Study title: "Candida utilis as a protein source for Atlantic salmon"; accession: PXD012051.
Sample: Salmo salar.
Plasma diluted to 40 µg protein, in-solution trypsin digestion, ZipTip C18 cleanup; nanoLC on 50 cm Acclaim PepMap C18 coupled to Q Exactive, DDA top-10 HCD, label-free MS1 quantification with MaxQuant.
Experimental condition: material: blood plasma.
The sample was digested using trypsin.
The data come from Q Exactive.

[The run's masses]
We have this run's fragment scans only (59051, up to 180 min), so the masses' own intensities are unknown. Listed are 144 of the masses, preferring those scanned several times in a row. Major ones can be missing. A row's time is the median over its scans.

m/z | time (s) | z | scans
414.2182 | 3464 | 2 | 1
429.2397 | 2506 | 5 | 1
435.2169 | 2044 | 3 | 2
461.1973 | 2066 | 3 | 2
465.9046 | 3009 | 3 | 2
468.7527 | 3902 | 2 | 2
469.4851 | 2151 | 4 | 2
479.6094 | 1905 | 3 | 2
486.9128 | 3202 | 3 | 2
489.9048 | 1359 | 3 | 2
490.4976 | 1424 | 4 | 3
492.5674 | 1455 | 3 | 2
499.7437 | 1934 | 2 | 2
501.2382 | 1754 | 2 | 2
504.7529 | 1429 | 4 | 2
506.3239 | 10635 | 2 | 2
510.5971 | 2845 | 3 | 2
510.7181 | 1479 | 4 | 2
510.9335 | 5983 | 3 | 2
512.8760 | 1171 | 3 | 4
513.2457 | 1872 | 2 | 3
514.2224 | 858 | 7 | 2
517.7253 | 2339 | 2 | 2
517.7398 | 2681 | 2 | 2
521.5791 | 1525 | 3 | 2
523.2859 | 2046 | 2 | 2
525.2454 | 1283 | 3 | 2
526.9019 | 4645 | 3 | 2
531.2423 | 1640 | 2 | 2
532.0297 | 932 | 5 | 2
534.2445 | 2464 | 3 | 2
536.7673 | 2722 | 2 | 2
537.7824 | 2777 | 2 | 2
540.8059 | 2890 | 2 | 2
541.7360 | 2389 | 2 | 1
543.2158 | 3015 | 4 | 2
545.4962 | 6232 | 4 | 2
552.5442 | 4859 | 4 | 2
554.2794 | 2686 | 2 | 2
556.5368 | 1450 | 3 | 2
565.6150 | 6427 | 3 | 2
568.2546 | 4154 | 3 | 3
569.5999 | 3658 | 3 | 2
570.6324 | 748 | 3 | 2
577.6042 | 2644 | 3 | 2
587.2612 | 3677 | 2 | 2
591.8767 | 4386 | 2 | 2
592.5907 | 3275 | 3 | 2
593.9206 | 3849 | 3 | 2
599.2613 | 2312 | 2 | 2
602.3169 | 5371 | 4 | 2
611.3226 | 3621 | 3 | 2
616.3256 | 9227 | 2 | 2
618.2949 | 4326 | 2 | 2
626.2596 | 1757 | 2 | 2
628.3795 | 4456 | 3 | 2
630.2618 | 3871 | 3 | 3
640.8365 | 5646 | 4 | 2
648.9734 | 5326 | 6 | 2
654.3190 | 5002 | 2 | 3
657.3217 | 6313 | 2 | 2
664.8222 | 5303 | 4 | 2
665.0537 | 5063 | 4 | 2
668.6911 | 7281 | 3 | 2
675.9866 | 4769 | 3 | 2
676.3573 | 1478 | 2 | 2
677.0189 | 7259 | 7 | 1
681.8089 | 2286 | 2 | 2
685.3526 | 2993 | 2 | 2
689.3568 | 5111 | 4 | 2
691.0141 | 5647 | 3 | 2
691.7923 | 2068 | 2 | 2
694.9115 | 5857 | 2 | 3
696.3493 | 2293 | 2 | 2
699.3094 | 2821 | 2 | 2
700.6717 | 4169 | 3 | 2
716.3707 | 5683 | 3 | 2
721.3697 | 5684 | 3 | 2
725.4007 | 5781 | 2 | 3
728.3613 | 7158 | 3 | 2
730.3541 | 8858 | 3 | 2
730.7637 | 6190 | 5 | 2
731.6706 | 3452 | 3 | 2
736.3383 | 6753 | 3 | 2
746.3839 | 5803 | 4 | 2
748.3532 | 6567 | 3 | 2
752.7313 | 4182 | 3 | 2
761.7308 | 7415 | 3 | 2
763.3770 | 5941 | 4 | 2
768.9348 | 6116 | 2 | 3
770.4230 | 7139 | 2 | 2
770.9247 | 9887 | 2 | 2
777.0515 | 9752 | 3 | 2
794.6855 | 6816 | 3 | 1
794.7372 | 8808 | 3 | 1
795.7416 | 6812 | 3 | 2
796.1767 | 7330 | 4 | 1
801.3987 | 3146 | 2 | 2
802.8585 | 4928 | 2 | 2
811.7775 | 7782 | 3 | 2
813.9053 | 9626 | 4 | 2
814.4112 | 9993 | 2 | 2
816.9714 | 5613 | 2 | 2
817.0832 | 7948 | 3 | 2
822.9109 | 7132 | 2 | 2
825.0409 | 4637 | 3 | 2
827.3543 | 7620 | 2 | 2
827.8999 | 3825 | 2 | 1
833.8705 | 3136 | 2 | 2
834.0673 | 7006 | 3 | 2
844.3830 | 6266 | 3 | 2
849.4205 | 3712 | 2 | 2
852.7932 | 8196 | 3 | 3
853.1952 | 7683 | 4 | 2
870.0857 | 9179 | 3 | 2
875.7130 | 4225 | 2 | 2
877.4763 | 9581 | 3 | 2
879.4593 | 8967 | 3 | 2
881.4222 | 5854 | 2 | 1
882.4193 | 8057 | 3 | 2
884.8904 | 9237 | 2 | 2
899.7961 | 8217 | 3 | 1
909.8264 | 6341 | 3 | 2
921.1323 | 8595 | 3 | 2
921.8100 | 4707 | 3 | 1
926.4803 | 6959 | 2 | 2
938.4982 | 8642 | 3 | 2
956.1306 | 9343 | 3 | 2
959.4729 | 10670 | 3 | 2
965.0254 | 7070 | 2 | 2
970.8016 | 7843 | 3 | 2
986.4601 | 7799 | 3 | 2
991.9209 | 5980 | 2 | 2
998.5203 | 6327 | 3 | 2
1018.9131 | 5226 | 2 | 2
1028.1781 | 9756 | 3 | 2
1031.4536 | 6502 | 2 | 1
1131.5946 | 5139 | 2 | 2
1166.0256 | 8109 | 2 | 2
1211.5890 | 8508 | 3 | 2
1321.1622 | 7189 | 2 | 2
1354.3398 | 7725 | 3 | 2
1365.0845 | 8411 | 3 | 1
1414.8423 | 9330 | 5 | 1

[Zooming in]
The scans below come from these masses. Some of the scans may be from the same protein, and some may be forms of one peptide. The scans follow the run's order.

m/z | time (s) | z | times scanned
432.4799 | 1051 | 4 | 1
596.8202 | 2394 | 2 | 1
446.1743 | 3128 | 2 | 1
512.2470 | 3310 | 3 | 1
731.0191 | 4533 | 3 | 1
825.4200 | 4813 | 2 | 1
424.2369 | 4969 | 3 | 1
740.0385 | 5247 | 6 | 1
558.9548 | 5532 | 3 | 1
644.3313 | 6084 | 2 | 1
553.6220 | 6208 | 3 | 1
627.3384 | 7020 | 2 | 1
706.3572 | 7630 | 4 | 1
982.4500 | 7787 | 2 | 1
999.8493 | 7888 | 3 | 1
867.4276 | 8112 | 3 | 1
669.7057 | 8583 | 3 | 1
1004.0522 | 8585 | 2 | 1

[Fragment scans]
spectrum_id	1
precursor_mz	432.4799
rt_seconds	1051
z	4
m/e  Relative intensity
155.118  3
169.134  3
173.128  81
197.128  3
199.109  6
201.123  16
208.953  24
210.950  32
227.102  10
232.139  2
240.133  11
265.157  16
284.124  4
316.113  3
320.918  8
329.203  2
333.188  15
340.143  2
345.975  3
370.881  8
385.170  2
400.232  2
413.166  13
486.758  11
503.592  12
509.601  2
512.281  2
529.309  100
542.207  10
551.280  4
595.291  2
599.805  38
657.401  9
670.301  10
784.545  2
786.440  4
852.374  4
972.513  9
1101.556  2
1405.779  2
Matched peaks: 169.13 = int PV-CO, 173.13 = a2, 197.13 = int PV, 199.11 = int PE-CO, 201.12 = b2, 227.10 = int PE, 232.14 = y2, 265.16 = b5²⁺, 284.12 = int PEG, 316.11 = int EGE, 329.20 = y6²⁺, 333.19 = y3, 413.17 = int PEGE, 486.76 = y9²⁺, 509.60 = y14³⁺, 512.28 = b5-NH3, 529.31 = y5, 542.21 = int PEGEE, 551.28 = y10²⁺, 599.81 = b11²⁺, 657.40 = y6, 670.30 = int PEGEEK, 786.44 = y7, 972.51 = y9, 1101.56 = y10
Hits:
1. TVEAKPEGEEKPVTGR, probability 99%
Protein: Selenoprotein Pa isoform X1 (selenop, A0ABM3DW32)

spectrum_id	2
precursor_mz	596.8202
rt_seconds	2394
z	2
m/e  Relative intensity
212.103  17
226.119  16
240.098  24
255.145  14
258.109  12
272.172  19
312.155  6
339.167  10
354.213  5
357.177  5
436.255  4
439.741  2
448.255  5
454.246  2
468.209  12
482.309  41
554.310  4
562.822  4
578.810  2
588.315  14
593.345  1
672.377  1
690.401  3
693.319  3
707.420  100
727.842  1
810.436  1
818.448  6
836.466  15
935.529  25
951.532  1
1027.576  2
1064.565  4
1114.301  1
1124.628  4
Matched peaks: 226.12 = int PQ, 240.10 = b2-H2O, 255.15 = y2-NH3, 258.11 = b2, 272.17 = y2, 339.17 = b3-H2O, 354.21 = y6²⁺, 357.18 = b3, 436.26 = int PQPI, 468.21 = b4-H2O, 482.31 = y4, 593.35 = y5-NH3, 693.32 = b6-H2O, 707.42 = y6, 818.45 = y7-H2O, 836.47 = y7, 935.53 = y8, 1064.57 = y9
Hits:
1. QEVEPQPIPR, probability 99%
Protein: Secreted phosphoprotein 24 (spp2, Q710A1)

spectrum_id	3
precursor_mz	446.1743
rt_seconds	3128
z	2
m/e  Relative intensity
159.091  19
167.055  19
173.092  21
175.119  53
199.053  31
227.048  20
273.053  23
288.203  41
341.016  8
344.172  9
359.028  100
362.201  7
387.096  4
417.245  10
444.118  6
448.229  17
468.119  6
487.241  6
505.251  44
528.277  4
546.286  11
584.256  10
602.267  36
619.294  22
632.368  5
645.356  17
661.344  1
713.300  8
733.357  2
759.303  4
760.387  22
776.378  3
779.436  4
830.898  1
Matched peaks: 159.09 = W immonium, 175.12 = y1, 273.05 = b2, 344.17 = y2-NH3, 387.10 = b3, 444.12 = b4, 448.23 = y3, 487.24 = y4-H2O, 505.25 = y4, 602.27 = y5-NH3, 619.29 = y5
Hits:
1. C[+39.9949]ENGSWR, probability 65%
Protein: Complement factor H-like (LOC106598656, A0ABM3EHC4), if the peptide is right

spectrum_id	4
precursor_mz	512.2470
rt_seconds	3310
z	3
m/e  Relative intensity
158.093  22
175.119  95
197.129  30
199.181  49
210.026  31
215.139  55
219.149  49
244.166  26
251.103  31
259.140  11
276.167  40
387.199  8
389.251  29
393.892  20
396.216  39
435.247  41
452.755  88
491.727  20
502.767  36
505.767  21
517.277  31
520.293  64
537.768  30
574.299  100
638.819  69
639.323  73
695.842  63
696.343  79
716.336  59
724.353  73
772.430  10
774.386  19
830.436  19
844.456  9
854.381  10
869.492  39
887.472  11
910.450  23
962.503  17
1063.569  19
Matched peaks: 158.09 = y1-NH3, 175.12 = y1, 197.13 = int IT-H2O, 215.14 = int IT, 259.14 = y2-NH3, 276.17 = y2, 389.25 = y3, 396.22 = y6²⁺, 452.76 = y7²⁺, 517.28 = y8²⁺, 520.29 = y4, 574.30 = y9²⁺, 638.82 = y10²⁺, 639.32 = y10²⁺ iso1, 695.84 = y11²⁺, 696.34 = y11²⁺ iso1, 724.35 = y12²⁺, 774.39 = y6-NH3, 887.47 = y7-NH3
Hits:
1. SGNENELRDMITR, probability 99%
Protein: Alpha-amylase (LOC100136478, A0ABM3EGJ1)

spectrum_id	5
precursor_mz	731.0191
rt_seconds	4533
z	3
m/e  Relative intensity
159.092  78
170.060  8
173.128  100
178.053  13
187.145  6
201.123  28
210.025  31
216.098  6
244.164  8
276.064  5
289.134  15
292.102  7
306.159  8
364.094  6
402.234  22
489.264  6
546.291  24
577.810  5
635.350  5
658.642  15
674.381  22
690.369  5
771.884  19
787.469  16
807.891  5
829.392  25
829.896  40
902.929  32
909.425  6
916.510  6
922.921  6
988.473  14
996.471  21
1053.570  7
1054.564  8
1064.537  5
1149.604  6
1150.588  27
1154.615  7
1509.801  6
Matched peaks: 159.09 = W immonium, 173.13 = a2, 201.12 = b2, 276.06 = int DC[+57.0215], 402.23 = y4, 489.26 = y5, 546.29 = y6, 577.81 = y11²⁺, 674.38 = y7, 771.88 = y14²⁺, 787.47 = y8, 829.39 = y15²⁺, 829.90 = y15²⁺ iso1, 902.93 = y16²⁺, 916.51 = y9, 1053.57 = y10, 1054.56 = y10 iso1, 1154.62 = y11
Hits:
1. TVWFDC[+57.0215]DLTHEIKGSPSAK, probability 99%
Protein: Complement factor H-like (LOC106598656, A0ABM3EHC4)

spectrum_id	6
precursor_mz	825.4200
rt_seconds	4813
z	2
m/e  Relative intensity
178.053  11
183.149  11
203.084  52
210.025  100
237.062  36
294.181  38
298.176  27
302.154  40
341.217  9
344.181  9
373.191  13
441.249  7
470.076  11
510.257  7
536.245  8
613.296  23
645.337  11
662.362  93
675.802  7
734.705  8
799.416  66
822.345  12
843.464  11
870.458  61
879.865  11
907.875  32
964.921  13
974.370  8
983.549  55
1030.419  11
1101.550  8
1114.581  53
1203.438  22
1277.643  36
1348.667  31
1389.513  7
Matched peaks: 203.08 = b2, 302.15 = b3, 373.19 = b4, 536.25 = b5, 645.34 = y6-NH3, 662.36 = y6, 799.42 = y7, 870.46 = y8, 983.55 = y9, 1114.58 = y10, 1277.64 = y11, 1348.67 = y12
Hits:
1. MAVAYMLAHPYGVAR, probability 99%
Protein: Alpha-amylase (LOC100136478, A0ABM3EGJ1)

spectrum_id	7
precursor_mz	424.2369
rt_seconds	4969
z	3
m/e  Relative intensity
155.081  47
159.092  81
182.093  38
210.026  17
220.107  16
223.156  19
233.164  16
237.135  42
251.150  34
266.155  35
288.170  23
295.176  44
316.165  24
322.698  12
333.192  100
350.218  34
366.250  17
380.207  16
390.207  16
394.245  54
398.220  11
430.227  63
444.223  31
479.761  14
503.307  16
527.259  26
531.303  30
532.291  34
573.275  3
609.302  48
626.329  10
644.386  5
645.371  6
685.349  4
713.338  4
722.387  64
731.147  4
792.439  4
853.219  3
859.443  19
Matched peaks: 159.09 = W immonium, 182.09 = b2-H2O, 223.16 = int HL-CO, 237.14 = int VH, 251.15 = int HL, 266.16 = b5-H2O²⁺, 295.18 = b3-H2O, 316.17 = y2-NH3, 322.70 = b6-H2O²⁺, 333.19 = y2, 350.22 = int IVH, 394.25 = b4-H2O, 398.22 = int HLF, 430.23 = y6²⁺, 444.22 = y3-H2O, 479.76 = y7²⁺, 527.26 = int HLFE, 531.30 = b5-H2O, 532.29 = b5-NH3, 609.30 = y4, 644.39 = b6-H2O, 645.37 = b6-NH3, 722.39 = y5, 792.44 = b7-NH3, 859.44 = y6
Hits:
1. QAIVHLFEWK, probability 99%
Protein: Alpha-amylase (LOC100136478, A0ABM3EGJ1)

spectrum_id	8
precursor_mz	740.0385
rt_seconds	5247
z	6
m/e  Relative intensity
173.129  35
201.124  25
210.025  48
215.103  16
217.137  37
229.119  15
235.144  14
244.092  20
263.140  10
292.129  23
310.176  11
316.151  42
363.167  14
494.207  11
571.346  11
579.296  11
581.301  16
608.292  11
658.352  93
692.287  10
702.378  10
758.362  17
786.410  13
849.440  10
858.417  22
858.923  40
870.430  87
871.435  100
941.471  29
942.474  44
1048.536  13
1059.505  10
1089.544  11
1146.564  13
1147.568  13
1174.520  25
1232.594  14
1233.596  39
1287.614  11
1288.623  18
Matched peaks: nothing assigned
Hits: not identified

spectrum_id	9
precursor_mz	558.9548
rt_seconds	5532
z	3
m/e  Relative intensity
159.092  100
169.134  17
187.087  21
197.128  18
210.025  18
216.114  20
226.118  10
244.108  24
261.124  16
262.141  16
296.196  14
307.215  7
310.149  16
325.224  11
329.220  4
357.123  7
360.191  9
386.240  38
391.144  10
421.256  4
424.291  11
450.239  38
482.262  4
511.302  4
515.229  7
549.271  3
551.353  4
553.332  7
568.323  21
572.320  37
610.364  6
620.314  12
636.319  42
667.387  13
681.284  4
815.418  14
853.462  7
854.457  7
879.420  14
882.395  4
Matched peaks: 159.09 = W immonium, 169.13 = int PV-CO, 197.13 = int PV, 216.11 = a2, 244.11 = b2, 296.20 = int PVV, 310.15 = y5-NH3²⁺, 325.22 = int KPV, 329.22 = y3-CH4SO, 386.24 = y4-CH4SO, 391.14 = int WGM[+15.9949], 424.29 = int KPVV, 450.24 = y4, 482.26 = int PVVEG, 511.30 = int WKPV, 568.32 = b5, 572.32 = y5-CH4SO, 636.32 = y5, 815.42 = y7-CH4SO, 853.46 = b8, 879.42 = y7
Hits:
1. GWKPVVEGWWGM[+15.9949]VK, probability 99%
Protein: Complement factor H-like (LOC106598656, A0ABM3EHC4)

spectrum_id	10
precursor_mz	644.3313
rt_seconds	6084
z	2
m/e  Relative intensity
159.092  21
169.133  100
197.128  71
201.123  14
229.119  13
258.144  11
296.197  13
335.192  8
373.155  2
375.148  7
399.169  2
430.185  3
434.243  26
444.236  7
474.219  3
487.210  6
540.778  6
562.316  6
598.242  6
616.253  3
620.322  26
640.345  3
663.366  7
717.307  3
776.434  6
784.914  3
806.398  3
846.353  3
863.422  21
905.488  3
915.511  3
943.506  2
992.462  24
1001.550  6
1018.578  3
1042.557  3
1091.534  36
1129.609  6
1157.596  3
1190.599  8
Matched peaks: 159.09 = W immonium, 169.13 = a2, 197.13 = b2, 201.12 = int VE-CO, 229.12 = int VE, 296.20 = b3, 375.15 = int WGM, 430.19 = int GWW, 434.24 = y4, 474.22 = int WGMV, 487.21 = int GWWG, 620.32 = y5, 806.40 = y6, 863.42 = y7, 992.46 = y8, 1091.53 = y9, 1190.60 = y10
Hits:
1. PVVEGWWGMVK, probability 99%
Protein: Complement factor H-like (LOC106598656, A0ABM3EHC4)

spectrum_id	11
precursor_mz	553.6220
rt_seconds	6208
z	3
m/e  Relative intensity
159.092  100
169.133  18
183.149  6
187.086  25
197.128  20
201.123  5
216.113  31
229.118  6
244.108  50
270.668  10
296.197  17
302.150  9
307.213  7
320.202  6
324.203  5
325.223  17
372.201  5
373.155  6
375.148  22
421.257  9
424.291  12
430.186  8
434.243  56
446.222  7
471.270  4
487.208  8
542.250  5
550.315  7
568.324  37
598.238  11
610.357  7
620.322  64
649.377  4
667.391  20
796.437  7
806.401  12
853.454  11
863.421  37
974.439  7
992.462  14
Compared with scan 9, this peptide measures about 16.00 Da lighter. Recurring here: scan 9's b2, b5 and b8. Shifted by that mass: that scan's y4 to 434.24, y5 to 620.32, y7 to 863.42.
Matched peaks: 159.09 = W immonium, 169.13 = int PV-CO, 197.13 = int PV, 201.12 = int VE-CO, 216.11 = a2, 229.12 = int VE, 244.11 = b2, 296.20 = int PVV, 302.15 = y5-NH3²⁺, 325.22 = int KPV, 372.20 = b3, 375.15 = int WGM, 424.29 = int KPVV, 430.19 = int GWW, 434.24 = y4, 487.21 = int GWWG, 550.32 = b5-H2O, 568.32 = b5, 620.32 = y5, 649.38 = b6-H2O, 667.39 = b6, 796.44 = b7, 806.40 = y6, 853.45 = b8, 863.42 = y7, 992.46 = y8
Hits:
1. GWKPVVEGWWGMVK, probability 99%
Protein: Complement factor H-like (LOC106598656, A0ABM3EHC4)

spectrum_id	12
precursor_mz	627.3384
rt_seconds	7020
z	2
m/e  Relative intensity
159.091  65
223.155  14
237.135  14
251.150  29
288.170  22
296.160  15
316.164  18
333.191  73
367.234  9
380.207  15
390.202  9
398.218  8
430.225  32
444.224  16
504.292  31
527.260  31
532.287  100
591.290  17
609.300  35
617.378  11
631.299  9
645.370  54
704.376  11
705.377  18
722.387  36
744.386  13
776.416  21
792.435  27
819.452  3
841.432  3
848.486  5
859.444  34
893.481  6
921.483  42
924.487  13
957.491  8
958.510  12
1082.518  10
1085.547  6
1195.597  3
Against scan 7, the neutral mass is about 17.03 Da lighter. Shared peaks include that scan's y2, y4, y5, y6 and y6²⁺.
Matched peaks: 159.09 = W immonium, 223.16 = int HL-CO, 237.14 = int VH, 251.15 = int HL, 296.16 = b3, 316.16 = y2-NH3, 333.19 = y2, 390.20 = int LFE, 398.22 = int HLF, 430.23 = y6²⁺, 444.22 = y3-H2O, 504.29 = a5, 527.26 = int HLFE, 532.29 = b5, 591.29 = y4-H2O, 609.30 = y4, 617.38 = a6, 645.37 = b6, 704.38 = y5-H2O, 722.39 = y5, 792.44 = b7, 841.43 = y6-H2O, 859.44 = y6, 893.48 = a8, 921.48 = b8, 958.51 = y7
Hits:
1. [-17.0265]-QAIVHLFEWK, probability 99%
Protein: Alpha-amylase (LOC100136478, A0ABM3EGJ1)

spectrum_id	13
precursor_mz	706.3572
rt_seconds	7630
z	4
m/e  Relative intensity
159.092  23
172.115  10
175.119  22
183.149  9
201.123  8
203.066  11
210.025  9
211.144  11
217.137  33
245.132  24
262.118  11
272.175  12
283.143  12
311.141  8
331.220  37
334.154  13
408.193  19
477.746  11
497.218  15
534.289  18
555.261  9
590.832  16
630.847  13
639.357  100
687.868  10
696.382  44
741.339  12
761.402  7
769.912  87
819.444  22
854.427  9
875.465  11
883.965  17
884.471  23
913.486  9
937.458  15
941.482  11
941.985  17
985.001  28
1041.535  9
Matched peaks: 159.09 = W immonium, 175.12 = y1, 183.15 = int PL-CO, 201.12 = int IS, 203.07 = int SD, 211.14 = int PL, 217.14 = a2, 245.13 = b2, 262.12 = int FN, 283.14 = int YF-CO, 311.14 = int YF, 331.22 = y2, 334.15 = int FW, 408.19 = b3, 477.75 = y8²⁺, 497.22 = int YFW, 534.29 = y9²⁺, 555.26 = b4, 590.83 = y10²⁺, 630.85 = y11-NH3²⁺, 639.36 = y11²⁺, 687.87 = y12-NH3²⁺, 696.38 = y12²⁺, 741.34 = b5, 761.40 = y13-NH3²⁺, 769.91 = y13²⁺, 819.44 = y14²⁺, 854.43 = b6, 875.47 = y15-NH3²⁺, 883.97 = y15²⁺, 884.47 = y15²⁺ iso1, 937.46 = y8-NH3, 941.48 = y16²⁺, 941.99 = y16²⁺ iso1, 985.00 = y17²⁺, 1041.54 = y18²⁺
Hits:
1. MLYFWISDEVFNPLITAAHQDRR, probability 99%
Protein: Cholesteryl ester transfer protein (LOC106560849, A0A1S3KM58)

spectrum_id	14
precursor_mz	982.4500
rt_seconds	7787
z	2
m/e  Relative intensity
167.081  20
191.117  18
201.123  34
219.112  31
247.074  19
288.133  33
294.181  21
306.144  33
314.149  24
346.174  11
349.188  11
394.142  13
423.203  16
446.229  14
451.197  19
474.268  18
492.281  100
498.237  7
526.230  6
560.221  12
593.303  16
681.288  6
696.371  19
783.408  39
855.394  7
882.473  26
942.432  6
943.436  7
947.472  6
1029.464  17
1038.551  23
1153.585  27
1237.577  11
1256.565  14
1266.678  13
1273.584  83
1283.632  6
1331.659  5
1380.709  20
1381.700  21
Matched peaks: 247.07 = b2, 394.14 = b3, 560.22 = b5-H2O, 593.30 = y5, 681.29 = int PFSSFD, 855.39 = y7, 942.43 = y8, 943.44 = y8 iso1, 1029.46 = y9, 1256.57 = b11, 1273.58 = y11
Hits:
1. MDFPSIPFSSFDFNQGK, probability 99%
Protein: Alpha-amylase (LOC100136478, A0ABM3EGJ1)
Likely interfering peptide: AFSYINLDGVVSGFPTFK (2+), giving 219.11 = b2, 294.18 = y2, 306.14 = b3, 492.28 = y4, 696.37 = y6, 783.41 = y7, 882.47 = y8, 1153.59 = y11, 1266.68 = y12, 1380.71 = y13

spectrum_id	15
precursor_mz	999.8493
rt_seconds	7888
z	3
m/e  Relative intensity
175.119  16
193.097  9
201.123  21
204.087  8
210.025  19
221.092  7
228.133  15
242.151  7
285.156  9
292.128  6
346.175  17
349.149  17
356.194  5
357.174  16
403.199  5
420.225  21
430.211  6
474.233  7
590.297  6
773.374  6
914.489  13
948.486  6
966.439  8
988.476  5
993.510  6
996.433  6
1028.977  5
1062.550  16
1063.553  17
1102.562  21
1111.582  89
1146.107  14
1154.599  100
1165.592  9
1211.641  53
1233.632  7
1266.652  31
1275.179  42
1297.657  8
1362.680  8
Matched peaks: 175.12 = y1, 193.10 = a2, 201.12 = int IS, 221.09 = b2, 228.13 = int VQ, 242.15 = int QI, 285.16 = int GVQ, 292.13 = b3, 349.15 = b4, 356.19 = int AGVQ, 430.21 = b5-H2O, 773.37 = y5, 993.51 = prec-H2O³⁺, 1062.55 = y17²⁺, 1102.56 = y18-NH3²⁺, 1154.60 = y19²⁺, 1266.65 = y21-NH3²⁺, 1275.18 = y21²⁺
Hits:
1. GYAGVQISPPAESILLTSPWRPWWER picked at isotope +1, probability 40%
Protein: Alpha-amylase (LOC100136478, A0ABM3EGJ1), if the peptide is right

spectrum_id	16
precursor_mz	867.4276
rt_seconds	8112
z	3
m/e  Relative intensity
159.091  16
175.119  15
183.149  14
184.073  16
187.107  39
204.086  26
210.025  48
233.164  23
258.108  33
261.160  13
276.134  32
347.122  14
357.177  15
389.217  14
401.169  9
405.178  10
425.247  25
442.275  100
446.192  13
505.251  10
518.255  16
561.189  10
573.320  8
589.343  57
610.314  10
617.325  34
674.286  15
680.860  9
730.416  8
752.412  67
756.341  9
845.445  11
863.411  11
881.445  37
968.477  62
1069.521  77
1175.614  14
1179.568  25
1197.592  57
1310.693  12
Matched peaks: 175.12 = y1, 233.16 = a2, 258.11 = int QE, 261.16 = b2, 276.13 = int FQ, 357.18 = int QEV, 389.22 = b3, 405.18 = int FQE, 425.25 = y4-NH3, 442.28 = y4, 518.26 = b4, 589.34 = y5, 617.33 = b5, 730.42 = b6, 752.41 = y6, 845.45 = b7, 881.45 = y7, 968.48 = y8, 1069.52 = y9, 1179.57 = y10-H2O, 1197.59 = y10, 1310.69 = y11
Hits:
1. IFQEVIDMGGEAIQTSEYFPLGR, probability 99%
Protein: Alpha-amylase (LOC100136478, A0ABM3EGJ1)

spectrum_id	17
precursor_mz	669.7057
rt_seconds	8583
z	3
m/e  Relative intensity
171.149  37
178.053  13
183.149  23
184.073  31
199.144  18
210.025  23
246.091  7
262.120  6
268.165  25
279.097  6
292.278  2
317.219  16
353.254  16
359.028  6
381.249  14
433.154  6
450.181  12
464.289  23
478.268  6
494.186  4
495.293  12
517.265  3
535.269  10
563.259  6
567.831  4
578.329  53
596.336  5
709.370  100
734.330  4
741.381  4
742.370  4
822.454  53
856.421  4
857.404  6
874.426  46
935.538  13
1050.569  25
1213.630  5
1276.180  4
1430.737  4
Matched peaks: 171.15 = a2, 199.14 = b2, 246.09 = int MN, 262.12 = int NF, 268.17 = int PLG, 279.10 = int YD, 317.22 = y3, 381.25 = int PLGL, 450.18 = int MNFG, 464.29 = y4, 494.19 = int NTYD, 495.29 = int PLGLN, 578.33 = y5, 596.34 = int PLGLNT, 709.37 = y6, 822.45 = y7, 935.54 = y8, 1050.57 = y9, 1213.63 = y10
Hits:
1. VVPLGLNTYDLIMNFGIK, probability 99%
Protein: Secreted phosphoprotein 24 (spp2, Q710A1)

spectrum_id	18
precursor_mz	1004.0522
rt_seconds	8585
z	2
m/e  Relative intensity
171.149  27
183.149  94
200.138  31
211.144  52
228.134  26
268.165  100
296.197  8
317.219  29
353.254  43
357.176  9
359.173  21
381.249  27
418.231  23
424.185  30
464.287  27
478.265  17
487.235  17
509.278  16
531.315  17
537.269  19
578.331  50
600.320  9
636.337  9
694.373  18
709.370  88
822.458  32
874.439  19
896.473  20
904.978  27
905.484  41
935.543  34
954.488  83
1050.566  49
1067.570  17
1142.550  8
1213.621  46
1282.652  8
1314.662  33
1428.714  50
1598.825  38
Same neutral mass as scan 17, in a different charge state and at about the same time. Recurring here: scan 17's y3, y4, y5, y6, y7, y8, y9 and y10.
Matched peaks: 171.15 = a2, 183.15 = int PL-CO, 200.14 = int LN-CO, 211.14 = int PL, 228.13 = int LN, 268.17 = int PLG, 296.20 = b3, 317.22 = y3, 359.17 = int IMN, 381.25 = int PLGL, 464.29 = y4, 578.33 = y5, 709.37 = y6, 822.46 = y7, 896.47 = y16-NH3²⁺, 904.98 = y16²⁺, 905.48 = y16²⁺ iso1, 935.54 = y8, 1050.57 = y9, 1213.62 = y10, 1314.66 = y11, 1428.71 = y12, 1598.83 = y14
Hits:
1. VVPLGLNTYDLIMNFGIK, probability 99%
Protein: Secreted phosphoprotein 24 (spp2, Q710A1)

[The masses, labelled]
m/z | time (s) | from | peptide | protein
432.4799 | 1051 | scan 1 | TVEAKPEGEEKPVTGR | selenop
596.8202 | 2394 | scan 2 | QEVEPQPIPR | spp2
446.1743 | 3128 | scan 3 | C[+39.9949]ENGSWR (uncertain) | Complement factor H-like (A0ABM3EHC4), if the peptide is right
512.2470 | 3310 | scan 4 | SGNENELRDMITR | Alpha-amylase (A0ABM3EGJ1)
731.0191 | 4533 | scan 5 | TVWFDC[+57.0215]DLTHEIKGSPSAK | Complement factor H-like (A0ABM3EHC4)
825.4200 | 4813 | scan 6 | MAVAYMLAHPYGVAR | Alpha-amylase (A0ABM3EGJ1)
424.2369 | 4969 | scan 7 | QAIVHLFEWK | Alpha-amylase (A0ABM3EGJ1)
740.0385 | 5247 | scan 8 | not assigned | -
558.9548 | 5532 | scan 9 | GWKPVVEGWWGM[+15.9949]VK | Complement factor H-like (A0ABM3EHC4)
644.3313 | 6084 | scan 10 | PVVEGWWGMVK | Complement factor H-like (A0ABM3EHC4)
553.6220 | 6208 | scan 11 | GWKPVVEGWWGMVK | Complement factor H-like (A0ABM3EHC4)
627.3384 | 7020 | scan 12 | [-17.0265]-QAIVHLFEWK | Alpha-amylase (A0ABM3EGJ1)
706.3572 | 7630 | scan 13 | MLYFWISDEVFNPLITAAHQDRR | Cholesteryl ester transfer protein (A0A1S3KM58)
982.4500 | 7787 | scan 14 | MDFPSIPFSSFDFNQGK | Alpha-amylase (A0ABM3EGJ1)
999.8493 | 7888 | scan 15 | GYAGVQISPPAESILLTSPWRPWWER picked at isotope +1 (only a guess) | Alpha-amylase (A0ABM3EGJ1), if the peptide is right
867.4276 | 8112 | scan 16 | IFQEVIDMGGEAIQTSEYFPLGR | Alpha-amylase (A0ABM3EGJ1)
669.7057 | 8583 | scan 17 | VVPLGLNTYDLIMNFGIK | spp2
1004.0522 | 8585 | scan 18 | VVPLGLNTYDLIMNFGIK | spp2

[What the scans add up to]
- Scans 2, 17 and 18: 2 peptides of Secreted phosphoprotein 24 (spp2, Q710A1). These scans cover residues 62-79 and 178-187 of its 196 residues.
- Scans 4, 6, 7, 12, 14 and 16: 5 peptides of Alpha-amylase (LOC100136478, A0ABM3EGJ1). These scans cover residues 27-36, 89-101, 140-156, 246-268 and 339-353 of its 506 residues. Scan 15 may belong here too.
- Scans 5, 9, 10 and 11: 3 peptides of Complement factor H-like (LOC106598656, A0ABM3EHC4). These scans cover residues 66-79 and 121-139 of its 1299 residues. Scan 3 may belong here too.